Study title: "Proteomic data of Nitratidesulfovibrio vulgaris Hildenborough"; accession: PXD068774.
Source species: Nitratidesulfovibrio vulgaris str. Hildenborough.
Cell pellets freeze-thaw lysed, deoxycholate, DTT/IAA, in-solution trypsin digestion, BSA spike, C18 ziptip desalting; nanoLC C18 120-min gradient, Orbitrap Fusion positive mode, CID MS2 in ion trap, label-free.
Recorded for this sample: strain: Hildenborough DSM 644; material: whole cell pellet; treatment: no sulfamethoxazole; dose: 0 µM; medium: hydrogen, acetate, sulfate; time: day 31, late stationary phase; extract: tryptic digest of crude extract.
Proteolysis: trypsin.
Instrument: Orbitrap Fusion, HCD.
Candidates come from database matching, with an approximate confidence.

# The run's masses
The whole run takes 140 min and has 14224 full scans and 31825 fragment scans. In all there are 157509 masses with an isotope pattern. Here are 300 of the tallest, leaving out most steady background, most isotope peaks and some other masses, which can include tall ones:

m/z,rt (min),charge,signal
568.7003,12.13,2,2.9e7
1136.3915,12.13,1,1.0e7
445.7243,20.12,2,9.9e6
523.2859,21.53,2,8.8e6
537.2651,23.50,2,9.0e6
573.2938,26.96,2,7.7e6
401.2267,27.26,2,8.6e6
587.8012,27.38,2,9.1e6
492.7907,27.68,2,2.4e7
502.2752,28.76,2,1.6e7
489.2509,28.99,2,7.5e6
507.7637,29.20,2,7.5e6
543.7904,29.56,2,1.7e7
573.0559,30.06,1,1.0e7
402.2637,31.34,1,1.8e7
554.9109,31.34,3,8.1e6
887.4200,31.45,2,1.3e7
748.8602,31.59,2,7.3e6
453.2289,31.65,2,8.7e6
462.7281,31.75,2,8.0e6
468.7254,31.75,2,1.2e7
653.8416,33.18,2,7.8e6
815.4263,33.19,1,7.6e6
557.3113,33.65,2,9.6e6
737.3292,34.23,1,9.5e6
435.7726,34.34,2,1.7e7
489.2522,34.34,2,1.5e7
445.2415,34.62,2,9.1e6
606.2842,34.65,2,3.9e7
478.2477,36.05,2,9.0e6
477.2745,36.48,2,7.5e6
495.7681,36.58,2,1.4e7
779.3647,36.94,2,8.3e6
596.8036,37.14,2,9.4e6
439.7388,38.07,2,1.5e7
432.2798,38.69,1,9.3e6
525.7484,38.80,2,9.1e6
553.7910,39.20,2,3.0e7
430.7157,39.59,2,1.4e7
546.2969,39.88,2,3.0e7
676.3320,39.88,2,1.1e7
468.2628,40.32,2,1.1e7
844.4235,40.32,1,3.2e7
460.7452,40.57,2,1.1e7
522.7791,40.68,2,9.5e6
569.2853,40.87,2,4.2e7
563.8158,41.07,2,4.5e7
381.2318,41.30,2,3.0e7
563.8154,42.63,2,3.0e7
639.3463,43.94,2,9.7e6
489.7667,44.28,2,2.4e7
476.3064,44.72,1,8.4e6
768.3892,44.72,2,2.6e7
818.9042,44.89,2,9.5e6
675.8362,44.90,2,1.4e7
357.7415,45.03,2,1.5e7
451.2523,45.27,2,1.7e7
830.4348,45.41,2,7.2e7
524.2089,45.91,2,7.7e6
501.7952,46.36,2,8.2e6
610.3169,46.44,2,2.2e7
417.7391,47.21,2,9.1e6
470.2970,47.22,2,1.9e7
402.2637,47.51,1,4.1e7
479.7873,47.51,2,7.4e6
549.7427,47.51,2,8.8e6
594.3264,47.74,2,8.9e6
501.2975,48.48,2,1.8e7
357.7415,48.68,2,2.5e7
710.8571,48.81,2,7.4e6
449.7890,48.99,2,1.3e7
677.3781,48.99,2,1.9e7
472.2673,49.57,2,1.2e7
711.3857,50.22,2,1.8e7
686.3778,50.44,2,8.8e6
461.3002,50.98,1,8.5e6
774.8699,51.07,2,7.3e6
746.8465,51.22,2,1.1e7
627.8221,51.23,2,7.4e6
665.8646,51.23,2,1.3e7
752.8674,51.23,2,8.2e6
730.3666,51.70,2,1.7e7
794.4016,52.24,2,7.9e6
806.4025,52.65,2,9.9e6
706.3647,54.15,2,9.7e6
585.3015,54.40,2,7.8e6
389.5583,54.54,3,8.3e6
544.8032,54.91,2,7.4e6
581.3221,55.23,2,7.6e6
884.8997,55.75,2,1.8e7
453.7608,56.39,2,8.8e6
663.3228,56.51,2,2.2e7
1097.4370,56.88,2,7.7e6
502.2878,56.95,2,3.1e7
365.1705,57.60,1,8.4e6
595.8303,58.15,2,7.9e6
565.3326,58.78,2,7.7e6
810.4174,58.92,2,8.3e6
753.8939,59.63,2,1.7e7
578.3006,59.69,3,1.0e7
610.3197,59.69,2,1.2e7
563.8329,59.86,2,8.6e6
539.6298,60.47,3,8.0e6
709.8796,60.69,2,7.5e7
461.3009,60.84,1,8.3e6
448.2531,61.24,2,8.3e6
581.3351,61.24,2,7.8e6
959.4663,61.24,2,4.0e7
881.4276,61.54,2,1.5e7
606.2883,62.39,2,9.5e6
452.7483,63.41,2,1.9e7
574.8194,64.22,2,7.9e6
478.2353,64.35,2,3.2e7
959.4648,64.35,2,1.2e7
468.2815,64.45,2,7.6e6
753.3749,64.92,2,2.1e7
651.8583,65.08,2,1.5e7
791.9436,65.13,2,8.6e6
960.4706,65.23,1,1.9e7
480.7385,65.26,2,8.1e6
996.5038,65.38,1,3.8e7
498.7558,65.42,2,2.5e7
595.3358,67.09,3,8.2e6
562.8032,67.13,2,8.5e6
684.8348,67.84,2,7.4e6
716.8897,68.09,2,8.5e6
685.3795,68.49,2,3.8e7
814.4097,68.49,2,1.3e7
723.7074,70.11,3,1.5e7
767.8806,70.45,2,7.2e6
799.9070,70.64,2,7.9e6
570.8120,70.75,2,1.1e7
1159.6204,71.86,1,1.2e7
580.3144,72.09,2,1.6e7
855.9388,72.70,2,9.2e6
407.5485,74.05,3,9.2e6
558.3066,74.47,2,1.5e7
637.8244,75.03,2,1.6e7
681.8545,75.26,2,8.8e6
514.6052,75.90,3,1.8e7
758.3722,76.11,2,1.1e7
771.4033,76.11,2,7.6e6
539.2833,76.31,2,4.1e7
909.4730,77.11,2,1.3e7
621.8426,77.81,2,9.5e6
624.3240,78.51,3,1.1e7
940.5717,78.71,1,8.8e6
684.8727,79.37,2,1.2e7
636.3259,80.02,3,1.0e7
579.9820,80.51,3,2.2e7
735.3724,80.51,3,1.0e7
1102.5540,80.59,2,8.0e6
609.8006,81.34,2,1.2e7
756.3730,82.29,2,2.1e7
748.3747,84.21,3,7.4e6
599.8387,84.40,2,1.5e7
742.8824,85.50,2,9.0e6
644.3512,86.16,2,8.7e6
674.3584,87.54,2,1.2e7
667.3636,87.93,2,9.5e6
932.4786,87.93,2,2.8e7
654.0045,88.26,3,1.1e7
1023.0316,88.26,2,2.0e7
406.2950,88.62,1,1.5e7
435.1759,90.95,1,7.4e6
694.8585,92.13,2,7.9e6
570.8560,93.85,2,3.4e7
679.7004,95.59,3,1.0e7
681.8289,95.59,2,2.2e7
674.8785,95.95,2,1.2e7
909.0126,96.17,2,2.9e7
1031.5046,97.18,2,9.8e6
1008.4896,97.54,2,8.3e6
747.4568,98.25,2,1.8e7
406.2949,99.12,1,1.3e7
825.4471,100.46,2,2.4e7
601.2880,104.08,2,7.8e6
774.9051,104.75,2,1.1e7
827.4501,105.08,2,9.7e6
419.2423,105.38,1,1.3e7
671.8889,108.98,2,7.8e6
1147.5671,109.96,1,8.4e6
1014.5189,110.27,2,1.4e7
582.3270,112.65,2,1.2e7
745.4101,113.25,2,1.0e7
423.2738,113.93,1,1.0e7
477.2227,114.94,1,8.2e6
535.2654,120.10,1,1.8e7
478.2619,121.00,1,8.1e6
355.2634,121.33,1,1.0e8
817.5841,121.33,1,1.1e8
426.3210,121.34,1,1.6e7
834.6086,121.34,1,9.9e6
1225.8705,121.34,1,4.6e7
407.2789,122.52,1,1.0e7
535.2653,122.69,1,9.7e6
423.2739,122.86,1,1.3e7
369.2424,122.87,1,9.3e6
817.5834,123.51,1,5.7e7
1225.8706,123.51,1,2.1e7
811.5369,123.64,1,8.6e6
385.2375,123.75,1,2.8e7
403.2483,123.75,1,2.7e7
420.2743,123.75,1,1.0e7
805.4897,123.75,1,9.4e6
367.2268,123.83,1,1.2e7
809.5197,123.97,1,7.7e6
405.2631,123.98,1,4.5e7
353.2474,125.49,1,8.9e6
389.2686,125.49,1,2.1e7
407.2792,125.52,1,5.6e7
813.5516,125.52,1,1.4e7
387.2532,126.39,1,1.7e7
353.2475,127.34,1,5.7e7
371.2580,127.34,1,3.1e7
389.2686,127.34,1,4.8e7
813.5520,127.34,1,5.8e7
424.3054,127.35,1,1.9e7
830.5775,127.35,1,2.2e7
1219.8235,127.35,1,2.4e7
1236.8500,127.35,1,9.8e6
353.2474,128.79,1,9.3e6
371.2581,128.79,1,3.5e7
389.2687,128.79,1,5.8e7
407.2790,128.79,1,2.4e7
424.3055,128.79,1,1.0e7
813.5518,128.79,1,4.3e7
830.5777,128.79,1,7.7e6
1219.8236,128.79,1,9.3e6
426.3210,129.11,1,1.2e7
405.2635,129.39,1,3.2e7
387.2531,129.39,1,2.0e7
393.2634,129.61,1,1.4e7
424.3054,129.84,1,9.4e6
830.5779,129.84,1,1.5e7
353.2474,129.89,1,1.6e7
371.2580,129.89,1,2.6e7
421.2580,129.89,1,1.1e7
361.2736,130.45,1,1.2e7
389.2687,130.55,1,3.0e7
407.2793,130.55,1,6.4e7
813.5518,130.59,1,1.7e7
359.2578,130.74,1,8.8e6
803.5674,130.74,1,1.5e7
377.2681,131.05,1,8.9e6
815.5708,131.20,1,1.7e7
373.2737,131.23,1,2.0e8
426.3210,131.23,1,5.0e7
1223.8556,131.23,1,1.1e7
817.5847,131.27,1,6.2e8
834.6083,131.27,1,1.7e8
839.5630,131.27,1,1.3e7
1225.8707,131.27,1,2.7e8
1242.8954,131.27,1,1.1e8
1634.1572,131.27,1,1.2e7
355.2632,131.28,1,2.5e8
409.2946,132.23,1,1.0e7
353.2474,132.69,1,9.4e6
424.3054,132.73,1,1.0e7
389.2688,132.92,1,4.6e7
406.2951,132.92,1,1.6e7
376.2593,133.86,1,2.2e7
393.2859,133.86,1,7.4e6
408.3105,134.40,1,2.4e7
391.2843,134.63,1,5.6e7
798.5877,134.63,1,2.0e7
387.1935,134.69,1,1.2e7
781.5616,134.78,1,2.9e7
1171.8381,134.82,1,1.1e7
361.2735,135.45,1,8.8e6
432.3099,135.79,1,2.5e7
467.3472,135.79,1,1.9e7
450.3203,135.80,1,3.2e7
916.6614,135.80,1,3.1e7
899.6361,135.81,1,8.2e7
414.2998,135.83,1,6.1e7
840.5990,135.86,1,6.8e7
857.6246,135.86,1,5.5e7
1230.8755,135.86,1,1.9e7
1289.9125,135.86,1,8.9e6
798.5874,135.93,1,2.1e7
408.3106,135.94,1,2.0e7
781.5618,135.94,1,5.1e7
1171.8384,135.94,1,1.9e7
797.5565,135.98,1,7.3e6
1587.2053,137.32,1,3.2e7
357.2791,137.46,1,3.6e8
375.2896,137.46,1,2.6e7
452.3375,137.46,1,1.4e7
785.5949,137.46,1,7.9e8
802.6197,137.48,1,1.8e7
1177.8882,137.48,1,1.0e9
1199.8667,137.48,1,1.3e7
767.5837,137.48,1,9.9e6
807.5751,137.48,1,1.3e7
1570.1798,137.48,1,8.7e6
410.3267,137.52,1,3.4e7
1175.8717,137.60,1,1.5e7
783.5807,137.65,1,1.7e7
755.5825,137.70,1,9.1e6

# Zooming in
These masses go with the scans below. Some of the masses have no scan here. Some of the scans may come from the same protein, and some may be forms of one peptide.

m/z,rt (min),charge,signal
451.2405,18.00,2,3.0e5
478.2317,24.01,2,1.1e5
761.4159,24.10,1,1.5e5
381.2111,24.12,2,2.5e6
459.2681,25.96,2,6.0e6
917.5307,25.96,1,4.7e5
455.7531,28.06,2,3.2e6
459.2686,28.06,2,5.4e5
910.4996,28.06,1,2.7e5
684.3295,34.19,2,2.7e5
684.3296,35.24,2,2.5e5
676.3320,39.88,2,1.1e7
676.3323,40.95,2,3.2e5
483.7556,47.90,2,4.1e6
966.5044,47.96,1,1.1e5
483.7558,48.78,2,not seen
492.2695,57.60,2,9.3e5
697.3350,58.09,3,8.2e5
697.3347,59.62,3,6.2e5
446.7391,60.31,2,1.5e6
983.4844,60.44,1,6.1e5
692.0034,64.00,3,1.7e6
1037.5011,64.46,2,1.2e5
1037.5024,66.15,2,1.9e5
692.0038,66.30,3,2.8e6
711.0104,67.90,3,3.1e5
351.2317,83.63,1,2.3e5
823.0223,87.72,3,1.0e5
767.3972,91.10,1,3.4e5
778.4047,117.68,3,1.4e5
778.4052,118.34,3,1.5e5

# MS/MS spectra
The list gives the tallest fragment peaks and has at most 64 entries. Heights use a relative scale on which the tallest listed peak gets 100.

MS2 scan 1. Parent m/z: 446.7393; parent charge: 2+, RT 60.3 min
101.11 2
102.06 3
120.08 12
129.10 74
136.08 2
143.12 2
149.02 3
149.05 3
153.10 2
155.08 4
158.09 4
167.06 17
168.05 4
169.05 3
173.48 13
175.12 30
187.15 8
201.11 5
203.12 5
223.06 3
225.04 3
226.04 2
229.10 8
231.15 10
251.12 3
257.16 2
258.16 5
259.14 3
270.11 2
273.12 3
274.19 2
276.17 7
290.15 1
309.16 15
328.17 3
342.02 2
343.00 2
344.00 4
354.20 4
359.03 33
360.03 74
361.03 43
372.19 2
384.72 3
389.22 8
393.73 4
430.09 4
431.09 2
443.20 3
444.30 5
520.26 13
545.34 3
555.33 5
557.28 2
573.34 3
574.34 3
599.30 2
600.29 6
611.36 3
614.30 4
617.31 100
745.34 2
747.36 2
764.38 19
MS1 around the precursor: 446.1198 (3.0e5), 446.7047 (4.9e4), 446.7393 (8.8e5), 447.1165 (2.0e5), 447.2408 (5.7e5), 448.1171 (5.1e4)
Top hit: KFPMVDR
Confidence: 99%
Fragment annotation: 175.12 -> y1; 290.15 -> y2; 389.22 -> y3; 520.26 -> y4; 617.31 -> y5; 309.16 -> y5(2+); 764.38 -> y6; 276.17 -> b2; 158.09 -> y1-17; 273.12 -> y2-17; 372.19 -> y3-17; 599.30 -> y5-18; 600.29 -> y5-17; 747.36 -> y6-17; 258.16 -> b2-18; 259.14 -> b2-17; 101.11 -> a1; 328.17 -> int. PMV; 443.20 -> int. PMVD; 120.08 -> immonium F

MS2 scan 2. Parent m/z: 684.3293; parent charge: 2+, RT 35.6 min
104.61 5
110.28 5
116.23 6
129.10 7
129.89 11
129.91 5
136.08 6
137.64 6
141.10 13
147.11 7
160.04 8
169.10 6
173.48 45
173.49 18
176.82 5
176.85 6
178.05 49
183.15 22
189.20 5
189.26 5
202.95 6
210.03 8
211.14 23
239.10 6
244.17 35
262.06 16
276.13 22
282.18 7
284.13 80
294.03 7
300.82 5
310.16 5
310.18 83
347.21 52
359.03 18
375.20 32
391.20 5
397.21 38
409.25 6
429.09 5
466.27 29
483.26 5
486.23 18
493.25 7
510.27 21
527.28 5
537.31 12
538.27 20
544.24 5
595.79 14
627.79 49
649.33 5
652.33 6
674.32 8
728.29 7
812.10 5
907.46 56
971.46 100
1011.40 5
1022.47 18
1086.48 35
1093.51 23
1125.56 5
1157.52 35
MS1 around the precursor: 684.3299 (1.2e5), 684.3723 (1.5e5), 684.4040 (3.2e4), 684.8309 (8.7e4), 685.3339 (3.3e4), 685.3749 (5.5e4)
Top hit: LPADPAEM[Oxidation]GPEPK
Confidence: 99%
Fragment annotation: 147.11 -> y1; 244.17 -> y2; 527.28 -> y5; 674.32 -> y6; 971.46 -> y9; 486.23 -> y9(2+); 1086.48 -> y10; 1157.52 -> y11; 627.79 -> y12(2+); 211.14 -> b2; 282.18 -> b3; 397.21 -> b4; 129.10 -> y1-18; 907.46 -> y9-64; 1093.51 -> y11-64; 595.79 -> y12-64(2+); 183.15 -> a2; 652.33 -> precursor-64(2+); 284.13 -> int. PAD

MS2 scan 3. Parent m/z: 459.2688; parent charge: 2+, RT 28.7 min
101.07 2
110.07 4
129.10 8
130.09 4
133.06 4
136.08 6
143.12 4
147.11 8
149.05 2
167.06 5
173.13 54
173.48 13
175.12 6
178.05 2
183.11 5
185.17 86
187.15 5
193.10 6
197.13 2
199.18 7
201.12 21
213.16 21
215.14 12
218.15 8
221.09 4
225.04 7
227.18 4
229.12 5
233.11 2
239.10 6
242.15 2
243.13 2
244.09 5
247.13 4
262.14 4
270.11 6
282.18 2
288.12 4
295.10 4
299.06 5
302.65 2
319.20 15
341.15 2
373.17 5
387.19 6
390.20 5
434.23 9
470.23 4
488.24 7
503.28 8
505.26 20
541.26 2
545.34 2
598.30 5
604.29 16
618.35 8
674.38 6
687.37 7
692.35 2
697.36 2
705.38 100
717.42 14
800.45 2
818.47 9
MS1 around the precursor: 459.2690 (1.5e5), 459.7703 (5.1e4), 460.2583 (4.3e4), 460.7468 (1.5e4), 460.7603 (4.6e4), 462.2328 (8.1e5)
Top hit: TVTLIQDK
Confidence: 95%
Fragment annotation: 147.11 -> y1; 262.14 -> y2; 390.20 -> y3; 503.28 -> y4; 717.42 -> y6; 201.12 -> b2; 129.10 -> y1-18; 130.09 -> y1-17; 373.17 -> y3-17; 183.11 -> b2-18; 173.13 -> a2; 101.07 -> immonium Q

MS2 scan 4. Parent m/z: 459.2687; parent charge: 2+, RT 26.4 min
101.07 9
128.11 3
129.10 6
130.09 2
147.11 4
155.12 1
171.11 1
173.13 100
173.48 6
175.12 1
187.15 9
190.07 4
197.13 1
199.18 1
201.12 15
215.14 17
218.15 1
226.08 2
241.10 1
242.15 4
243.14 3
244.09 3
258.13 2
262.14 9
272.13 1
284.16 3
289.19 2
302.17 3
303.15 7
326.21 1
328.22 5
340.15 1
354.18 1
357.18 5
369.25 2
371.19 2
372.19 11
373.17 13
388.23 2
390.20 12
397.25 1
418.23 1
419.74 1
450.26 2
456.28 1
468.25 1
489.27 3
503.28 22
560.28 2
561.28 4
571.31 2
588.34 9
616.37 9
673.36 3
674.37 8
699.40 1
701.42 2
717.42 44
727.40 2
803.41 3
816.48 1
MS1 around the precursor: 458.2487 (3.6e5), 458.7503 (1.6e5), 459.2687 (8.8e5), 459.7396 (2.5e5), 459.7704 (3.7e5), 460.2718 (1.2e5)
Same precursor as scan 3, but 2 min earlier. Recurring here: that scan's b2, y1, y2, y3, y4 and y6.
Top hit: TVTLIQDK
Confidence: 99%
Fragment annotation: 147.11 -> y1; 262.14 -> y2; 390.20 -> y3; 503.28 -> y4; 616.37 -> y5; 717.42 -> y6; 816.48 -> y7; 201.12 -> b2; 302.17 -> b3; 129.10 -> y1-18; 130.09 -> y1-17; 372.19 -> y3-18; 373.17 -> y3-17; 699.40 -> y6-18; 284.16 -> b3-18; 397.25 -> b4-18; 173.13 -> a2; 450.26 -> precursor-18(2+); 187.15 -> int. TL-28; 197.13 -> int. TL-18; 215.14 -> int. TL; 242.15 -> int. IQ; 244.09 -> int. QD; 328.22 -> int. TLI; 357.18 -> int. IQD; 456.28 -> int. TLIQ; 101.07 -> immonium Q

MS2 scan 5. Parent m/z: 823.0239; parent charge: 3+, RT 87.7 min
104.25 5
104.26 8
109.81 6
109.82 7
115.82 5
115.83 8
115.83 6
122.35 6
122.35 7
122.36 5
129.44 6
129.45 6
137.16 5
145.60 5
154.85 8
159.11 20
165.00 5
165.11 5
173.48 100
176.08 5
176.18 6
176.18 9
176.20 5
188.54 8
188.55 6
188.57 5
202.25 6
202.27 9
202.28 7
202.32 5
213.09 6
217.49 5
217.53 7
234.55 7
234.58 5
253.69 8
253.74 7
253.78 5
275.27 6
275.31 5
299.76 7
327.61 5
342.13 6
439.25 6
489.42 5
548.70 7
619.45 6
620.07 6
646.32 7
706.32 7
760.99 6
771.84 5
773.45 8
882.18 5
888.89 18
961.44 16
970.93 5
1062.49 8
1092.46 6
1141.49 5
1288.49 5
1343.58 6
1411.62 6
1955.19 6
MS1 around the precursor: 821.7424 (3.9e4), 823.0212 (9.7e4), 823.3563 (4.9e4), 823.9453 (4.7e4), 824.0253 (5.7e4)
Top hit: SVPDEYFSMPDHTWEAGDEVR
Confidence: 90%
Fragment annotation: 646.32 -> y6; 961.44 -> y8; 1062.49 -> y9; 1411.62 -> y12; 706.32 -> y12(2+); 771.84 -> y13(2+); 888.89 -> y15(2+); 1092.46 -> y18(2+); 760.99 -> y19(3+); 159.11 -> a2

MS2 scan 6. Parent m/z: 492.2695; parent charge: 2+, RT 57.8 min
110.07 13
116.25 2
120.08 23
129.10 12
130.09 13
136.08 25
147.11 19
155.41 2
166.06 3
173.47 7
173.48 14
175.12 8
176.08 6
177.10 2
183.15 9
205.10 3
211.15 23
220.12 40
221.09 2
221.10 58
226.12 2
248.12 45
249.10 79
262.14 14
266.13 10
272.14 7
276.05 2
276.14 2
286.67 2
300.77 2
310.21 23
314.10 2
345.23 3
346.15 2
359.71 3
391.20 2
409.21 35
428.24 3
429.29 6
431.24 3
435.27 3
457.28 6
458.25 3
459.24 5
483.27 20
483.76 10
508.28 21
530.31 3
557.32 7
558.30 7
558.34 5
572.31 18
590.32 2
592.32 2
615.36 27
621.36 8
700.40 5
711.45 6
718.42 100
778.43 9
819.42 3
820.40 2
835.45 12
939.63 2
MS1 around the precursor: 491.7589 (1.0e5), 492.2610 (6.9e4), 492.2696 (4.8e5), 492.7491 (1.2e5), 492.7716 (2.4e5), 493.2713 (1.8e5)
Top hit: QHPLVFDK
Confidence: 99%
Fragment annotation: 147.11 -> y1; 262.14 -> y2; 409.21 -> y3; 508.28 -> y4; 621.36 -> y5; 718.42 -> y6; 359.71 -> y6(2+); 428.24 -> y7(2+); 266.13 -> b2; 129.10 -> y1-18; 130.09 -> y1-17; 391.20 -> y3-18; 700.40 -> y6-18; 248.12 -> b2-18; 249.10 -> b2-17; 346.15 -> b3-17; 458.25 -> b4-18; 459.24 -> b4-17; 557.32 -> b5-18; 558.30 -> b5-17; 819.42 -> b7-18; 820.40 -> b7-17; 483.27 -> precursor-18(2+); 483.76 -> precursor-17(2+); 183.15 -> int. PL-28; 211.15 -> int. PL; 310.21 -> int. PLV; 457.28 -> int. PLVF; 572.31 -> int. PLVFD; 110.07 -> immonium H; 120.08 -> immonium F

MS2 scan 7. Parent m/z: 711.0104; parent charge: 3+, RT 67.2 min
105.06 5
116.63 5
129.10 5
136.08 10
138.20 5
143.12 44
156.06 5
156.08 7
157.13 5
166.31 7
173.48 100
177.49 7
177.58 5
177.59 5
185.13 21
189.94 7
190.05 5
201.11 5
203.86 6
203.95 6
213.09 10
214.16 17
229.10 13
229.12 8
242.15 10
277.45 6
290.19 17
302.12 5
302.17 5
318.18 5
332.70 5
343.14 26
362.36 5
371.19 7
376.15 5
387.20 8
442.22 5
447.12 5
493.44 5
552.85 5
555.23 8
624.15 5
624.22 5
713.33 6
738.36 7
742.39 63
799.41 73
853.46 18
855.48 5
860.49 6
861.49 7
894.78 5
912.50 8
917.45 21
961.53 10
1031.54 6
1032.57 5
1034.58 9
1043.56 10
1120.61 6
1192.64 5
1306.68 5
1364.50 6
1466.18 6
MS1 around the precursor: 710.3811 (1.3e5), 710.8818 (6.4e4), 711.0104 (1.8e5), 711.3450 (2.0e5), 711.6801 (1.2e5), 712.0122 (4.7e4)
Top hit: [Carbamidomethyl]-LAEPMNPDYSTLPPHTYK
Confidence: 20%
Not ruled out: LAE[Carbamidomethyl]PMNPDYSTLPPHTYK (10%)
The site of the modification is ambiguous.
Fragment annotation, assuming the first: 742.39 -> y6; 855.48 -> y7; 1043.56 -> y9; 242.15 -> b2; 371.19 -> b3; 713.33 -> b6; 129.10 -> y1-18; 143.12 -> a1; 214.16 -> a2; 343.14 -> int. PMN; 376.15 -> int. PDY; 555.23 -> int. PMNPD; 136.08 -> immonium Y

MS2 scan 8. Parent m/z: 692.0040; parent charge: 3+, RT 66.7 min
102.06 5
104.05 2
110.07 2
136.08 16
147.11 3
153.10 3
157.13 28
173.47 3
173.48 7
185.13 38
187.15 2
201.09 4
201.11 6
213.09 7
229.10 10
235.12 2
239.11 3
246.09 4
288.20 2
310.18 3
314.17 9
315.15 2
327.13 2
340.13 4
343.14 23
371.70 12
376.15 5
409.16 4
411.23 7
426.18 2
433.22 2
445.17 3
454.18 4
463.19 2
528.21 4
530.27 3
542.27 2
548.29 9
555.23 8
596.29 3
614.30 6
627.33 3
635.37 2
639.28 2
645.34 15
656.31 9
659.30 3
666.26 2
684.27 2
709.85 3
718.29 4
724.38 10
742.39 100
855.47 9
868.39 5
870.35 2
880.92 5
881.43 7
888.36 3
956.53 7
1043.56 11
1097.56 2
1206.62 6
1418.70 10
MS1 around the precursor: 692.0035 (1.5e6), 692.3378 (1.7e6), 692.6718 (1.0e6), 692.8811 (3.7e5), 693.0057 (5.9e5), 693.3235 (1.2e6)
Top hit: LAEPMNPDYSTLPPHTYK
Confidence: 99%
Fragment annotation: 147.11 -> y1; 310.18 -> y2; 548.29 -> y4; 645.34 -> y5; 742.39 -> y6; 371.70 -> y6(2+); 855.47 -> y7; 956.53 -> y8; 1043.56 -> y9; 1206.62 -> y10; 1418.70 -> y12; 709.85 -> y12(2+); 880.92 -> y15(2+); 185.13 -> b2; 314.17 -> b3; 411.23 -> b4; 542.27 -> b5; 656.31 -> b6; 868.39 -> b8; 530.27 -> y4-18; 627.33 -> y5-18; 724.38 -> y6-18; 639.28 -> b6-17; 157.13 -> a2; 201.09 -> int. AE; 201.11 -> int. PM-28; 213.09 -> int. PD; 229.10 -> int. PM; 235.12 -> int. PH; 239.11 -> int. HT; 246.09 -> int. MN; 327.13 -> int. NPD; 343.14 -> int. PMN; 376.15 -> int. PDY; 433.22 -> int. PPHT; 463.19 -> int. PDYS; 555.23 -> int. PMNPD; 596.29 -> int. PPHTY; 718.29 -> int. PMNPDY; 102.06 -> immonium E; 104.05 -> immonium M; 110.07 -> immonium H; 136.08 -> immonium Y; 881.43 -> y15(2+) isotope

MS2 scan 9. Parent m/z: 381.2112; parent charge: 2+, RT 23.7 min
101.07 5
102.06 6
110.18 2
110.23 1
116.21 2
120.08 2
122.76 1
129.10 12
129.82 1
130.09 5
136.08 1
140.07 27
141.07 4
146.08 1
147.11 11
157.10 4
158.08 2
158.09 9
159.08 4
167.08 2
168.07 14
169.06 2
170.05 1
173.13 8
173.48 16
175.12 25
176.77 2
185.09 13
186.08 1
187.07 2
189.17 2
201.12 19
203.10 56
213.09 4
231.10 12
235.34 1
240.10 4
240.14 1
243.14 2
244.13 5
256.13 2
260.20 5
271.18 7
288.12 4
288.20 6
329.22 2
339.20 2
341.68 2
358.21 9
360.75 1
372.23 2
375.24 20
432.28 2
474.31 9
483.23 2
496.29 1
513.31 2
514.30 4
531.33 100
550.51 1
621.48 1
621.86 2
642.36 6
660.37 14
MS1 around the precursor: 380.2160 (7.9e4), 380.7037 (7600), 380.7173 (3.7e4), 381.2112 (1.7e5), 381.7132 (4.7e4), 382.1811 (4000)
Top hit: TEGVSLR
Confidence: 99%
Fragment annotation: 175.12 -> y1; 288.20 -> y2; 375.24 -> y3; 474.31 -> y4; 531.33 -> y5; 660.37 -> y6; 231.10 -> b2; 288.12 -> b3; 158.09 -> y1-17; 271.18 -> y2-17; 358.21 -> y3-17; 513.31 -> y5-18; 514.30 -> y5-17; 642.36 -> y6-18; 213.09 -> b2-18; 203.10 -> a2; 129.10 -> int. GV-28; 157.10 -> int. GV; 159.08 -> int. EG-28; 169.06 -> int. EG-18; 173.13 -> int. SL-28; 187.07 -> int. EG; 201.12 -> int. SL; 244.13 -> int. GVS; 102.06 -> immonium E

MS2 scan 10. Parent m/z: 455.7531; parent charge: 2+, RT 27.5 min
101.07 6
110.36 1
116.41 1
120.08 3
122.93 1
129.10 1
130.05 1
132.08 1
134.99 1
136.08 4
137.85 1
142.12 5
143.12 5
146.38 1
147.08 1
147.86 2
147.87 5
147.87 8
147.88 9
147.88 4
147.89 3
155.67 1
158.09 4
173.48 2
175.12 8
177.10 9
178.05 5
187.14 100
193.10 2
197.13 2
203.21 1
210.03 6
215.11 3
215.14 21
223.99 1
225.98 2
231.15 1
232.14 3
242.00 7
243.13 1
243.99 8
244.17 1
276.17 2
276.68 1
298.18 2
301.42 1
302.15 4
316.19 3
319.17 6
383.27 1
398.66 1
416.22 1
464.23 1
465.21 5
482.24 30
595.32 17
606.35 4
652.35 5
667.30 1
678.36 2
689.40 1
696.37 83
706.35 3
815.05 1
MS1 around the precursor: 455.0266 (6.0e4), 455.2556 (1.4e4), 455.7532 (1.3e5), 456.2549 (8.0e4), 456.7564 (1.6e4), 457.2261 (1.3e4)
Top hit: TITIYSGR
Confidence: 99%
Fragment annotation: 175.12 -> y1; 232.14 -> y2; 319.17 -> y3; 482.24 -> y4; 595.32 -> y5; 696.37 -> y6; 215.14 -> b2; 316.19 -> b3; 158.09 -> y1-17; 215.11 -> y2-17; 302.15 -> y3-17; 464.23 -> y4-18; 465.21 -> y4-17; 678.36 -> y6-18; 197.13 -> b2-18; 298.18 -> b3-18; 187.14 -> a2; 136.08 -> immonium Y

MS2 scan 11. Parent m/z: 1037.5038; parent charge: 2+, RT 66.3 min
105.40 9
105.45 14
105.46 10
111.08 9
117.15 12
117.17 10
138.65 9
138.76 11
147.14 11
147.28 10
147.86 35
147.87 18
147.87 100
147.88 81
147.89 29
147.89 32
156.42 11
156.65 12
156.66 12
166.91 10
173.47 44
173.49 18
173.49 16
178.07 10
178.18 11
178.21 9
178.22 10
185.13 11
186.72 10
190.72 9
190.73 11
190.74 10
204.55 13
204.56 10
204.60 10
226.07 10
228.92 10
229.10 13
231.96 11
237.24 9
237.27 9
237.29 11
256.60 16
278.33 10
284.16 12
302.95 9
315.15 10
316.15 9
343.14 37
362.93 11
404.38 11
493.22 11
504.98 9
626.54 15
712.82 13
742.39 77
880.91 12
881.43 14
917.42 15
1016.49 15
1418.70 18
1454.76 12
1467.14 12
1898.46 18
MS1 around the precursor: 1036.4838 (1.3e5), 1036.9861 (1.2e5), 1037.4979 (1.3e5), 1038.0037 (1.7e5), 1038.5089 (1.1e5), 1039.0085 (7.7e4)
The same neutral mass as scan 8, in a different charge state and at about the same time. Recurring here: that scan's b2, y6, y12 and y15(2+).
Top hit: LAEPMNPDYSTLPPHTYK
Confidence: 60%
Fragment annotation: 742.39 -> y6; 1418.70 -> y12; 880.91 -> y15(2+); 185.13 -> b2

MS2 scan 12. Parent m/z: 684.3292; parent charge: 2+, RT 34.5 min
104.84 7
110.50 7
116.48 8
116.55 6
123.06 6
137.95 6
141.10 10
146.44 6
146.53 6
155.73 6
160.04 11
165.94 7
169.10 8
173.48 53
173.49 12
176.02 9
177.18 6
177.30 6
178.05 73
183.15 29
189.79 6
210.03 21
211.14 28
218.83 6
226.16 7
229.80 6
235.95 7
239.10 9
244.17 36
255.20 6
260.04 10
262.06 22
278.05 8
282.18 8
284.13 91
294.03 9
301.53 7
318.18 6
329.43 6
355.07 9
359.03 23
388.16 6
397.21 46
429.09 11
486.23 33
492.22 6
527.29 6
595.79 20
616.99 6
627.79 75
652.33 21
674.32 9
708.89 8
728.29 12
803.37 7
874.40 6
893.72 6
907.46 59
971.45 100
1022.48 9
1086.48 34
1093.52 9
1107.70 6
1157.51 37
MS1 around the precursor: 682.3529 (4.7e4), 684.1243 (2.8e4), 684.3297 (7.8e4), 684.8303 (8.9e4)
The same precursor as scan 2. Recurring here: that scan's y2, y5, y6, y9, y9(2+), y10, y11 and y12(2+).
Top hit: LPADPAEM[Oxidation]GPEPK
Confidence: 99%
Fragment annotation: 244.17 -> y2; 527.29 -> y5; 674.32 -> y6; 803.37 -> y7; 874.40 -> y8; 971.45 -> y9; 486.23 -> y9(2+); 1086.48 -> y10; 1157.51 -> y11; 627.79 -> y12(2+); 211.14 -> b2; 282.18 -> b3; 397.21 -> b4; 226.16 -> y2-18; 907.46 -> y9-64; 1022.48 -> y10-64; 1093.52 -> y11-64; 595.79 -> y12-64(2+); 183.15 -> a2; 652.33 -> precursor-64(2+); 284.13 -> int. PAD

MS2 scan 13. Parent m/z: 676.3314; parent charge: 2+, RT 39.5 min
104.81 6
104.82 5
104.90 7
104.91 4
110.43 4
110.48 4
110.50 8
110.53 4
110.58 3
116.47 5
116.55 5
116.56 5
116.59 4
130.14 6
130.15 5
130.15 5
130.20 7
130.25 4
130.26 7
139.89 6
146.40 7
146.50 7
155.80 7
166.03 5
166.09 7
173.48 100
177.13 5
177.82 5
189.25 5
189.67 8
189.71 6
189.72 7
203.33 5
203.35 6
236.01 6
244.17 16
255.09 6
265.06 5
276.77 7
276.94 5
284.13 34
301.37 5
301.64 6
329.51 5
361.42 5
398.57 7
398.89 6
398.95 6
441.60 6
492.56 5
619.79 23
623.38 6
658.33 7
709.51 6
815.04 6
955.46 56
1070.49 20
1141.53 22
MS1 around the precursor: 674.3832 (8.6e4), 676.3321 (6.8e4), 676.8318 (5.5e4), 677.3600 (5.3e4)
Against scan 12, the neutral mass is about 16.00 Da lighter. Shared peaks include scan 12's y2. Moved by the same mass, divided by the ion's charge: that scan's y6 to 658.33, y9 to 955.46, y10 to 1070.49, y11 to 1141.53, y12(2+) to 619.79.
Top hit: LPADPAEMGPEPK
Confidence: 99%
Fragment annotation: 244.17 -> y2; 658.33 -> y6; 955.46 -> y9; 1070.49 -> y10; 1141.53 -> y11; 619.79 -> y12(2+); 284.13 -> int. PAD

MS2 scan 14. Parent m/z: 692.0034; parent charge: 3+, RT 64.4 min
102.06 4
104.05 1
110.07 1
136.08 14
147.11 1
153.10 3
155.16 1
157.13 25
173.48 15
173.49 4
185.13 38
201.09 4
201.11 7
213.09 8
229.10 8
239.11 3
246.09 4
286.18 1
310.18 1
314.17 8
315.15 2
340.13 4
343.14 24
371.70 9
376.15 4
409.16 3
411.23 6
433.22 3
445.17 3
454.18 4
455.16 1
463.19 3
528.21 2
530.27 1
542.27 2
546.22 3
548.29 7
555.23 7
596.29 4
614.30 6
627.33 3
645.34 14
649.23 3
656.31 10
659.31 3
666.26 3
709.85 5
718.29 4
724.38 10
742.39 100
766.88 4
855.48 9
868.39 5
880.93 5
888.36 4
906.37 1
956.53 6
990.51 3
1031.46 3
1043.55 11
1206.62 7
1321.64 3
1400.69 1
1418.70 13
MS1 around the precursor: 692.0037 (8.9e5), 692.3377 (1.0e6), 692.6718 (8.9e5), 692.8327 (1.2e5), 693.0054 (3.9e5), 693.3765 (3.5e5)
Same precursor as scan 8, but 2 min earlier. Recurring here: that scan's y6(2+), y7, y8, y9, y10, y12, y12(2+) and y15(2+).
Top hit: LAEPMNPDYSTLPPHTYK
Confidence: 99%
Fragment annotation: 147.11 -> y1; 310.18 -> y2; 548.29 -> y4; 645.34 -> y5; 742.39 -> y6; 371.70 -> y6(2+); 855.48 -> y7; 956.53 -> y8; 1043.55 -> y9; 1206.62 -> y10; 1321.64 -> y11; 1418.70 -> y12; 709.85 -> y12(2+); 766.88 -> y13(2+); 880.93 -> y15(2+); 185.13 -> b2; 314.17 -> b3; 411.23 -> b4; 542.27 -> b5; 656.31 -> b6; 868.39 -> b8; 1031.46 -> b9; 530.27 -> y4-18; 627.33 -> y5-18; 724.38 -> y6-18; 1400.69 -> y12-18; 157.13 -> a2; 286.18 -> a3; 201.09 -> int. AE; 201.11 -> int. PM-28; 213.09 -> int. PD; 229.10 -> int. PM; 239.11 -> int. HT; 246.09 -> int. MN; 343.14 -> int. PMN; 376.15 -> int. PDY; 433.22 -> int. PPHT; 463.19 -> int. PDYS; 555.23 -> int. PMNPD; 596.29 -> int. PPHTY; 718.29 -> int. PMNPDY; 102.06 -> immonium E; 104.05 -> immonium M; 110.07 -> immonium H; 136.08 -> immonium Y

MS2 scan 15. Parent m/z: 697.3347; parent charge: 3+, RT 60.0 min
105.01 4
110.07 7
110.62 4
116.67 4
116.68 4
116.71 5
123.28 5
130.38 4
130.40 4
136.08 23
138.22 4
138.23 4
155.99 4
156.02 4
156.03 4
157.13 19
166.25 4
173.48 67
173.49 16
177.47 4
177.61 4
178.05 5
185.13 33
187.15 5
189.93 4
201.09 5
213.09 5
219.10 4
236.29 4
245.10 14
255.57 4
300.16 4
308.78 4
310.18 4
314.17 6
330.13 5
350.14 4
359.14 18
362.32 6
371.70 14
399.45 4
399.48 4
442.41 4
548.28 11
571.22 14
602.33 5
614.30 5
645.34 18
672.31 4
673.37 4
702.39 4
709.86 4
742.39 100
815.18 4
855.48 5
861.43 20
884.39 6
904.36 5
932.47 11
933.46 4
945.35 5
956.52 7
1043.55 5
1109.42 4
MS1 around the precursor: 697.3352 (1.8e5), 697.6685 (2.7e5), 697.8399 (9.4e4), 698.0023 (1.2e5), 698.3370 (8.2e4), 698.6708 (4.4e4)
Against scan 8, the neutral mass is about 15.99 Da heavier. The peaks in common include scan 8's y2, y4, y5, y6, y6(2+), y7, y8 and y9. Moved by the same mass: scan 8's b6 to 672.31, b8 to 884.39.
Top hit: LAEPM[Oxidation]NPDYSTLPPHTYK
Confidence: 99%
Fragment annotation: 310.18 -> y2; 548.28 -> y4; 645.34 -> y5; 742.39 -> y6; 371.70 -> y6(2+); 855.48 -> y7; 956.52 -> y8; 1043.55 -> y9; 185.13 -> b2; 314.17 -> b3; 672.31 -> b6; 884.39 -> b8; 157.13 -> a2; 201.09 -> int. AE; 213.09 -> int. PD; 245.10 -> int. PM[Oxidation]; 359.14 -> int. PM[Oxidation]N; 571.22 -> int. PM[Oxidation]NPD; 110.07 -> immonium H; 136.08 -> immonium Y

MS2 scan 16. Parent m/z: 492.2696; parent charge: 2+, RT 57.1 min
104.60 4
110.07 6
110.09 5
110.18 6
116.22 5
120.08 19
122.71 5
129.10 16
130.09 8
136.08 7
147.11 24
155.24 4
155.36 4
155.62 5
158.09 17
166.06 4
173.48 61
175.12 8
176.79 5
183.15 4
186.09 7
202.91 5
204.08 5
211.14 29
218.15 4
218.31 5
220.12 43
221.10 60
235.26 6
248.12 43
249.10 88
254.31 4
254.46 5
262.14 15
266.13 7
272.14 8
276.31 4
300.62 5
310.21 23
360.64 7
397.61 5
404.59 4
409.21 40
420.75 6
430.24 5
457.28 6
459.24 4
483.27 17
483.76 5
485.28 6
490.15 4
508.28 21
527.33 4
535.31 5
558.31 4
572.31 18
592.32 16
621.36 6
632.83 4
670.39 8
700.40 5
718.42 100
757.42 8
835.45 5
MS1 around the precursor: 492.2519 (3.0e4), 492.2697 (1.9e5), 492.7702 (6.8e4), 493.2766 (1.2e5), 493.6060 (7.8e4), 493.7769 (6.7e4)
Same precursor as scan 6. Recurring here: that scan's b2, y1, y2, y3, y4, y5 and y6.
Top hit: QHPLVFDK
Confidence: 99%
Fragment annotation: 147.11 -> y1; 262.14 -> y2; 409.21 -> y3; 508.28 -> y4; 621.36 -> y5; 718.42 -> y6; 266.13 -> b2; 129.10 -> y1-18; 130.09 -> y1-17; 700.40 -> y6-18; 248.12 -> b2-18; 249.10 -> b2-17; 459.24 -> b4-17; 558.31 -> b5-17; 483.27 -> precursor-18(2+); 483.76 -> precursor-17(2+); 183.15 -> int. PL-28; 211.14 -> int. PL; 310.21 -> int. PLV; 457.28 -> int. PLVF; 572.31 -> int. PLVFD; 110.07 -> immonium H; 120.08 -> immonium F

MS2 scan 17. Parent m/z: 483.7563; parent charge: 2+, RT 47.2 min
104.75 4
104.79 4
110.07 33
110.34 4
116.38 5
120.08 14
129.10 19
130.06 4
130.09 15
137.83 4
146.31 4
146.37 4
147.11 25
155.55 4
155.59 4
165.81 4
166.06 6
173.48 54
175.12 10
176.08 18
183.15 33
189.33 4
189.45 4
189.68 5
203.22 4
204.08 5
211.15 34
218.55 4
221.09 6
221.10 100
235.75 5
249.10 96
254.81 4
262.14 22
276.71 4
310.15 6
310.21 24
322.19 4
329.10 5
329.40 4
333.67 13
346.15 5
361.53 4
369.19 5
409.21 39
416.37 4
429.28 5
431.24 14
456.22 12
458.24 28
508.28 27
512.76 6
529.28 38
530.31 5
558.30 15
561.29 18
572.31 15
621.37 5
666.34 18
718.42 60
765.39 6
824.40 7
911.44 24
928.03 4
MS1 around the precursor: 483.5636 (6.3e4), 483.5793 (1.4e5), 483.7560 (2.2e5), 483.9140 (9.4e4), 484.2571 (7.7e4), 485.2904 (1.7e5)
Against scan 6, this peptide measures about 17.03 Da lighter. Recurring here: that scan's y1, y2, y3, y4, y5 and y6. Moved by the same mass: scan 6's b2 to 249.10.
Top hit: [Gln->pyro-Glu]-QHPLVFDK
Confidence: 99%
Fragment annotation: 147.11 -> y1; 262.14 -> y2; 409.21 -> y3; 508.28 -> y4; 621.37 -> y5; 718.42 -> y6; 249.10 -> b2; 346.15 -> b3; 558.30 -> b5; 129.10 -> y1-18; 130.09 -> y1-17; 221.10 -> a2; 530.31 -> a5; 183.15 -> int. PL-28; 211.15 -> int. PL; 310.21 -> int. PLV; 572.31 -> int. PLVFD; 110.07 -> immonium H; 120.08 -> immonium F

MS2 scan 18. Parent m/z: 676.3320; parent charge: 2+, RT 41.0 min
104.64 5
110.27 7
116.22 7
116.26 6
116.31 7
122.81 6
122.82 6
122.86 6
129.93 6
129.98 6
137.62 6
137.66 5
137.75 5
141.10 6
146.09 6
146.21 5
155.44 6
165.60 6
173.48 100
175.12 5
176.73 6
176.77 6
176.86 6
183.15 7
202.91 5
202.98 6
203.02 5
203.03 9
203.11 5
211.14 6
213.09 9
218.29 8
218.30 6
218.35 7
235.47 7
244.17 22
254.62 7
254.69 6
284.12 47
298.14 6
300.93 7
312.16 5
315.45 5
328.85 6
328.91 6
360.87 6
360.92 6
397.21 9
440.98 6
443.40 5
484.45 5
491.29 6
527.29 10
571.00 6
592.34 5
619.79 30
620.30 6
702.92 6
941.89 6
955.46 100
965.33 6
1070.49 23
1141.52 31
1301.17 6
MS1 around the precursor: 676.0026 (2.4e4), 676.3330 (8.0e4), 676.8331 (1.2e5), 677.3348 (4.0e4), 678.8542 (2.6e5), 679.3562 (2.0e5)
Same precursor as scan 13, but 2 min later. The peaks in common include that scan's y2, y9, y10, y11 and y12(2+).
Top hit: LPADPAEMGPEPK
Confidence: 99%
Fragment annotation: 244.17 -> y2; 527.29 -> y5; 955.46 -> y9; 1070.49 -> y10; 1141.52 -> y11; 619.79 -> y12(2+); 211.14 -> b2; 397.21 -> b4; 183.15 -> a2; 284.12 -> int. PAD; 298.14 -> int. PAE

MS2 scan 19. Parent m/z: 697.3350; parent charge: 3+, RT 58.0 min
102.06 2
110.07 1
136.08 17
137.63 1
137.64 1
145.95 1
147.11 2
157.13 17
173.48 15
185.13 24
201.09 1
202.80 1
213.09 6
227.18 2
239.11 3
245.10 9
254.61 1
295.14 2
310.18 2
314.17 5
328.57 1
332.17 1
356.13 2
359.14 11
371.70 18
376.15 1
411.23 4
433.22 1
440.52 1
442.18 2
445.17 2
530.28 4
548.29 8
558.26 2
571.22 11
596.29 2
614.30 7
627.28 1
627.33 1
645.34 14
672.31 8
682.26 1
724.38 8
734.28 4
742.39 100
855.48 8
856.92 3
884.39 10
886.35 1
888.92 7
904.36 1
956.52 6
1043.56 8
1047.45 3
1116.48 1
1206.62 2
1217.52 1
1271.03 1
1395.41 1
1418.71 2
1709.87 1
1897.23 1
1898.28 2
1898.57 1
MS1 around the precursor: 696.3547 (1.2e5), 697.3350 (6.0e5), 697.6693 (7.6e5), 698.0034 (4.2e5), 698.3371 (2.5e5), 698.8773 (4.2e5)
The same precursor as scan 15, but 2 min earlier. Shared peaks include scan 15's y2, y4, y5, y6, y6(2+), y7, y8 and y9.
Top hit: LAEPM[Oxidation]NPDYSTLPPHTYK
Confidence: 99%
Fragment annotation: 147.11 -> y1; 310.18 -> y2; 548.29 -> y4; 645.34 -> y5; 742.39 -> y6; 371.70 -> y6(2+); 855.48 -> y7; 956.52 -> y8; 1043.56 -> y9; 1206.62 -> y10; 1418.71 -> y12; 888.92 -> y15(2+); 185.13 -> b2; 314.17 -> b3; 411.23 -> b4; 558.26 -> b5; 672.31 -> b6; 884.39 -> b8; 1047.45 -> b9; 530.28 -> y4-18; 627.33 -> y5-18; 724.38 -> y6-18; 856.92 -> y15-64(2+); 1116.48 -> b10-18; 1217.52 -> b11-18; 157.13 -> a2; 201.09 -> int. AE; 213.09 -> int. PD; 239.11 -> int. HT; 245.10 -> int. PM[Oxidation]; 332.17 -> int. PPH; 359.14 -> int. PM[Oxidation]N; 376.15 -> int. PDY; 433.22 -> int. PPHT; 445.17 -> int. AEPM[Oxidation]; 571.22 -> int. PM[Oxidation]NPD; 596.29 -> int. PPHTY; 734.28 -> int. PM[Oxidation]NPDY; 102.06 -> immonium E; 110.07 -> immonium H; 136.08 -> immonium Y

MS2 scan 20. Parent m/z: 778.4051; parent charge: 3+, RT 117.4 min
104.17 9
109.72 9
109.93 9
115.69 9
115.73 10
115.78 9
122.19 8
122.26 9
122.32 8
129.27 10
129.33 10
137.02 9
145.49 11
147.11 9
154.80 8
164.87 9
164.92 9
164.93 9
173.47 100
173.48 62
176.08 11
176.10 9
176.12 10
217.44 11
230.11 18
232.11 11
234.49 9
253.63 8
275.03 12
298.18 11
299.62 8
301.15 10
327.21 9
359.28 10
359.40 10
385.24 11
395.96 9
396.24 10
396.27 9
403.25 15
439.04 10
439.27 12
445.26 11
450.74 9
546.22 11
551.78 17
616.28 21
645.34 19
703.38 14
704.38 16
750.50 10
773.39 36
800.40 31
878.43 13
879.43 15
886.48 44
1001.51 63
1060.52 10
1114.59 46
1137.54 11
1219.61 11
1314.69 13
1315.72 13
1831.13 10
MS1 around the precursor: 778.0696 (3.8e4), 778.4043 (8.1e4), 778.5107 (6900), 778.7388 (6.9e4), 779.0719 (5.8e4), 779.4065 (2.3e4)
Top hit: TQAFEDITITVIDLQQNIDR
Confidence: 90%
Fragment annotation: 645.34 -> y5; 773.39 -> y6; 886.48 -> y7; 1001.51 -> y8; 1114.59 -> y9; 1314.69 -> y11; 230.11 -> b2; 301.15 -> b3

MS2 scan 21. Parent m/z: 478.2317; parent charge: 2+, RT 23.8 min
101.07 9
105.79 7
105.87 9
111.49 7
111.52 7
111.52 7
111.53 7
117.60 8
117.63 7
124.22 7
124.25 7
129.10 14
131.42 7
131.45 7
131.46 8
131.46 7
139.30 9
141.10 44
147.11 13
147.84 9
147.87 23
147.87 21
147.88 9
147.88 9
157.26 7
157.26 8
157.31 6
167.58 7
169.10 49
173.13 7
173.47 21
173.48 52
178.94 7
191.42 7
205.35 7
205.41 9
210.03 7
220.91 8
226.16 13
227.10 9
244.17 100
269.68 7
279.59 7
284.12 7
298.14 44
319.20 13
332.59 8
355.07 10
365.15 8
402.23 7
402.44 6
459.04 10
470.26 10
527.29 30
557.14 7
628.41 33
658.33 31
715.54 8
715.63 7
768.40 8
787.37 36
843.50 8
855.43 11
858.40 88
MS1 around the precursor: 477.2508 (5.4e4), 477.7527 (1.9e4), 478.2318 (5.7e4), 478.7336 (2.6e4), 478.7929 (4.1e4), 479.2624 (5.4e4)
Compared with scan 2, the neutral mass is about 412.20 Da lighter. Shared peaks include scan 2's y1, y2 and y5.
Top hit: PAEMGPEPK
Confidence: 99%
Fragment annotation: 147.11 -> y1; 244.17 -> y2; 470.26 -> y4; 527.29 -> y5; 658.33 -> y6; 787.37 -> y7; 858.40 -> y8; 169.10 -> b2; 298.14 -> b3; 129.10 -> y1-18; 226.16 -> y2-18; 141.10 -> a2; 227.10 -> int. PE; 284.12 -> int. GPE

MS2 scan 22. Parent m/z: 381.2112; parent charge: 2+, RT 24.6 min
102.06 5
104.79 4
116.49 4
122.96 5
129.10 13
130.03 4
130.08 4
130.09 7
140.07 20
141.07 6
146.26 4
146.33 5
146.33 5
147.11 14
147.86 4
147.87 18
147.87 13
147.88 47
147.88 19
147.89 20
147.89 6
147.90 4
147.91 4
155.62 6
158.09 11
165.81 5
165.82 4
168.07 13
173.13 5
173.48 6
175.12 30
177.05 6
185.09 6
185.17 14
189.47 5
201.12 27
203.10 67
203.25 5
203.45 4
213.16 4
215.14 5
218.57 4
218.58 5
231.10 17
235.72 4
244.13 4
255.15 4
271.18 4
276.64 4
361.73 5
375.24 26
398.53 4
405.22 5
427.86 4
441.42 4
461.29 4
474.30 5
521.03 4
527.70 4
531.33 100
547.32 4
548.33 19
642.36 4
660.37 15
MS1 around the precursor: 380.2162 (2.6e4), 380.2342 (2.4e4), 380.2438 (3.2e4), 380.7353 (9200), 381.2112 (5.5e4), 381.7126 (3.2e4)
Same precursor as scan 9. Recurring here: that scan's b2, y1, y3, y4, y5 and y6.
Top hit: TEGVSLR
Confidence: 99%
Fragment annotation: 175.12 -> y1; 375.24 -> y3; 474.30 -> y4; 531.33 -> y5; 660.37 -> y6; 231.10 -> b2; 158.09 -> y1-17; 271.18 -> y2-17; 642.36 -> y6-18; 203.10 -> a2; 244.13 -> int. GVS; 102.06 -> immonium E

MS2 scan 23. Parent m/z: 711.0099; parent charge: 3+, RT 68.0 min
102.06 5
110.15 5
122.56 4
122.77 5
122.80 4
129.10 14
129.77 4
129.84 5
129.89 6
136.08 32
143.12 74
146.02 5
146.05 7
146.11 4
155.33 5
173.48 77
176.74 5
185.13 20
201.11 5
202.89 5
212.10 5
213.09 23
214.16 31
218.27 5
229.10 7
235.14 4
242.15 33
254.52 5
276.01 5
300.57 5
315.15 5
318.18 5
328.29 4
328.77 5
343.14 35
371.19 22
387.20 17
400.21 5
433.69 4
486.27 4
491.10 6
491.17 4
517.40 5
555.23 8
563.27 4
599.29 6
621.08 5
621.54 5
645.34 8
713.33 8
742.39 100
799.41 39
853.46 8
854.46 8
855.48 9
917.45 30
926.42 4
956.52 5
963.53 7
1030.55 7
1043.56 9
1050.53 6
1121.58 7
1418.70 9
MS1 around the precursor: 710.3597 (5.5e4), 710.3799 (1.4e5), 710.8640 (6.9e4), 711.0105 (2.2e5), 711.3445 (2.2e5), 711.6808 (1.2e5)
Relative to scan 8, this peptide measures about 57.02 Da heavier. Shared peaks include scan 8's y5, y6, y7, y8, y9 and y12. Moved by the same mass: scan 8's b2 to 242.15, b3 to 371.19, b5 to 599.29, b6 to 713.33.
Top hit: [Carbamidomethyl]-LAEPMNPDYSTLPPHTYK
Confidence: 65%
Fragment annotation: 645.34 -> y5; 742.39 -> y6; 855.48 -> y7; 956.52 -> y8; 1043.56 -> y9; 1418.70 -> y12; 242.15 -> b2; 371.19 -> b3; 599.29 -> b5; 713.33 -> b6; 129.10 -> y1-18; 143.12 -> a1; 214.16 -> a2; 201.11 -> int. PM-28; 212.10 -> int. NP; 213.09 -> int. PD; 229.10 -> int. PM; 343.14 -> int. PMN; 555.23 -> int. PMNPD; 102.06 -> immonium E; 136.08 -> immonium Y

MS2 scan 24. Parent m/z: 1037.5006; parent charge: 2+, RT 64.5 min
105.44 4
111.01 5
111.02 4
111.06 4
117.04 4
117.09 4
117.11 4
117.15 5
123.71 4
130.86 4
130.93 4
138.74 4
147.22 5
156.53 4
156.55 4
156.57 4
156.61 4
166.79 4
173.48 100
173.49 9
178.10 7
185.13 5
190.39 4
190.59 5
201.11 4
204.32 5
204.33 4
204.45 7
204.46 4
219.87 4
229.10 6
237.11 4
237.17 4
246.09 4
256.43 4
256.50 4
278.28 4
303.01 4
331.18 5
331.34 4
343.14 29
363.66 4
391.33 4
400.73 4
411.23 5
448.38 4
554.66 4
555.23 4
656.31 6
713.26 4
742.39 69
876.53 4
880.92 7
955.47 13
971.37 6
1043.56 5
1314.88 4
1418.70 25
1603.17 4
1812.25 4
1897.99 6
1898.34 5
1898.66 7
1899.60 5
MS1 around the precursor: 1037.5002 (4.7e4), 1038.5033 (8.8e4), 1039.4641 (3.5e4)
Same neutral mass as scan 14, in a different charge state and at about the same time. Shared peaks include that scan's b2, b4, b6, y6, y9, y12 and y15(2+).
Top hit: LAEPMNPDYSTLPPHTYK
Confidence: 90%
Fragment annotation: 742.39 -> y6; 1043.56 -> y9; 1418.70 -> y12; 880.92 -> y15(2+); 185.13 -> b2; 411.23 -> b4; 656.31 -> b6; 343.14 -> int. PMN; 555.23 -> int. PMNPD

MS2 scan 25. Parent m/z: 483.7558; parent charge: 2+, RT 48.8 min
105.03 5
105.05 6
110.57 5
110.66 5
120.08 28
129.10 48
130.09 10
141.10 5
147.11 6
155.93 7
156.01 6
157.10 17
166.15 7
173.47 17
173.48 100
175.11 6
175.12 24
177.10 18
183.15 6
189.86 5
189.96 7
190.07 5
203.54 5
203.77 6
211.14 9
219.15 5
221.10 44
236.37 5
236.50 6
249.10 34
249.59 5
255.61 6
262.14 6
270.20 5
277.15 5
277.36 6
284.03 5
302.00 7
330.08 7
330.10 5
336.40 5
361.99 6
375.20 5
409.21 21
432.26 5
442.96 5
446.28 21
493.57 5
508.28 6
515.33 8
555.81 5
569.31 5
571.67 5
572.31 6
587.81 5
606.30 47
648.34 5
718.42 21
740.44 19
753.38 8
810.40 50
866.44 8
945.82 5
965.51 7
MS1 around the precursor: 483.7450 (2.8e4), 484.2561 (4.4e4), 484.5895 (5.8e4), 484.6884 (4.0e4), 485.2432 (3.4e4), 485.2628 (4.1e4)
The same precursor as scan 17, but 2 min later. Recurring here: scan 17's b2, y1, y2, y3, y4 and y6.
Top hit: [Gln->pyro-Glu]-QHPLVFDK
Confidence: 99%
Fragment annotation: 147.11 -> y1; 262.14 -> y2; 409.21 -> y3; 508.28 -> y4; 718.42 -> y6; 249.10 -> b2; 129.10 -> y1-18; 130.09 -> y1-17; 221.10 -> a2; 572.31 -> int. PLVFD; 120.08 -> immonium F
Another precursor seems to contribute: TTPSVVAFTDKER (3+, m/z 484.26): 175.12 -> y1; 432.26 -> y3; 648.34 -> y5; 866.44 -> y7; 965.51 -> y8

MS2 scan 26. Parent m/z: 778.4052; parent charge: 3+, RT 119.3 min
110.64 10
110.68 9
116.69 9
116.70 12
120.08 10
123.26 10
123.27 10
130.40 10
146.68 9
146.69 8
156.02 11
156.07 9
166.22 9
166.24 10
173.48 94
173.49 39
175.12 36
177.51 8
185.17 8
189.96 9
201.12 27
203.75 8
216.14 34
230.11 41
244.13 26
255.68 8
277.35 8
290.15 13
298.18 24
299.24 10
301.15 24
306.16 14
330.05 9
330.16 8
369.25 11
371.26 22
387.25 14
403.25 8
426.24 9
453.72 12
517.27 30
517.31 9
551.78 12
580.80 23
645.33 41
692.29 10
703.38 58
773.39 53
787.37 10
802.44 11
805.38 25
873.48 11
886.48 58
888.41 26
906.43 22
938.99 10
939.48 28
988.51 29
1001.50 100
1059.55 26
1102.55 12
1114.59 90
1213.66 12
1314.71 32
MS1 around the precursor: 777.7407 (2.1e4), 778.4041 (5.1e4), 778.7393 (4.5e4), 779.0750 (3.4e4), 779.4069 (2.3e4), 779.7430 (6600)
Same precursor as scan 20, but 2 min later. Recurring here: scan 20's b2, b3, y5, y6, y7, y8, y9 and y11.
Top hit: TQAFEDITITVIDLQQNIDR
Confidence: 99%
Fragment annotation: 175.12 -> y1; 290.15 -> y2; 517.27 -> y4; 645.33 -> y5; 773.39 -> y6; 886.48 -> y7; 1001.50 -> y8; 1114.59 -> y9; 1213.66 -> y10; 1314.71 -> y11; 230.11 -> b2; 301.15 -> b3; 692.29 -> b6; 805.38 -> b7; 906.43 -> b8; 787.37 -> b7-18; 888.41 -> b8-18; 1102.55 -> b10-18; 201.12 -> int. TV; 120.08 -> immonium F

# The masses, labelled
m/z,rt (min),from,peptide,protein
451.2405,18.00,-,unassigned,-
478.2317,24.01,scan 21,PAEMGPEPK,"Lipoprotein, putative (Q72FR5)"
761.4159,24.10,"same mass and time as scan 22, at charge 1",TEGVSLR,"Lipoprotein, putative (Q72FR5)"
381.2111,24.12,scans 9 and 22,TEGVSLR,"Lipoprotein, putative (Q72FR5)"
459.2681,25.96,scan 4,TVTLIQDK,"Lipoprotein, putative (Q72FR5)"
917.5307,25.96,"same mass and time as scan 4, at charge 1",TVTLIQDK,"Lipoprotein, putative (Q72FR5)"
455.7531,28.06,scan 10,TITIYSGR,"Lipoprotein, putative (Q72FR5)"
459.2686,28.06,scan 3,TVTLIQDK,"Lipoprotein, putative (Q72FR5)"
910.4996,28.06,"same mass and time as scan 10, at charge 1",TITIYSGR,"Lipoprotein, putative (Q72FR5)"
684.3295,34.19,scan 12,LPADPAEM[Oxidation]GPEPK,"Lipoprotein, putative (Q72FR5)"
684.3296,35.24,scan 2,LPADPAEM[Oxidation]GPEPK,"Lipoprotein, putative (Q72FR5)"
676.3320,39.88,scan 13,LPADPAEMGPEPK,"Lipoprotein, putative (Q72FR5)"
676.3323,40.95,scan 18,LPADPAEMGPEPK,"Lipoprotein, putative (Q72FR5)"
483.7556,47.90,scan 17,[Gln->pyro-Glu]-QHPLVFDK,"Lipoprotein, putative (Q72FR5)"
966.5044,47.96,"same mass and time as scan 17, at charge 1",[Gln->pyro-Glu]-QHPLVFDK,"Lipoprotein, putative (Q72FR5)"
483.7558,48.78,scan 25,[Gln->pyro-Glu]-QHPLVFDK,"Lipoprotein, putative (Q72FR5)"
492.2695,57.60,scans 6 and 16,QHPLVFDK,"Lipoprotein, putative (Q72FR5)"
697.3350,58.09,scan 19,LAEPM[Oxidation]NPDYSTLPPHTYK,"Lipoprotein, putative (Q72FR5)"
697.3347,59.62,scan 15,LAEPM[Oxidation]NPDYSTLPPHTYK,"Lipoprotein, putative (Q72FR5)"
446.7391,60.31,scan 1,KFPMVDR,"Lipoprotein, putative (Q72FR5)"
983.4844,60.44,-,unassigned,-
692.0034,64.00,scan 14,LAEPMNPDYSTLPPHTYK,"Lipoprotein, putative (Q72FR5)"
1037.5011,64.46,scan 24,LAEPMNPDYSTLPPHTYK,"Lipoprotein, putative (Q72FR5)"
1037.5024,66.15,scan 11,LAEPMNPDYSTLPPHTYK (uncertain),"Lipoprotein, putative (Q72FR5), if the peptide is right"
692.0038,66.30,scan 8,LAEPMNPDYSTLPPHTYK,"Lipoprotein, putative (Q72FR5)"
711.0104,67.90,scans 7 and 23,[Carbamidomethyl]-LAEPMNPDYSTLPPHTYK (uncertain),"Lipoprotein, putative (Q72FR5), if the peptide is right"
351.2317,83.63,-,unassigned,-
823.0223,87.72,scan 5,SVPDEYFSMPDHTWEAGDEVR,"Lipoprotein, putative (Q72FR5)"
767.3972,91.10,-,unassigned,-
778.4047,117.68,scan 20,TQAFEDITITVIDLQQNIDR,"Lipoprotein, putative (Q72FR5)"
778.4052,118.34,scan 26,TQAFEDITITVIDLQQNIDR,"Lipoprotein, putative (Q72FR5)"

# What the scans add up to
- Scans 1, 2, 3, 4, 5, 6, 8, 9, 10, 12, 13, 14, 15, 16, 17, 18, 19, 20, 21, 22, 24, 25 and 26: 10 peptides of Lipoprotein, putative (DVU_0148, Q72FR5). These scans cover residues 42-80, 101-128, 135-141, 145-152, 160-180 and 185-191 of its 203 residues. Scans 7, 11 and 23 may belong here too.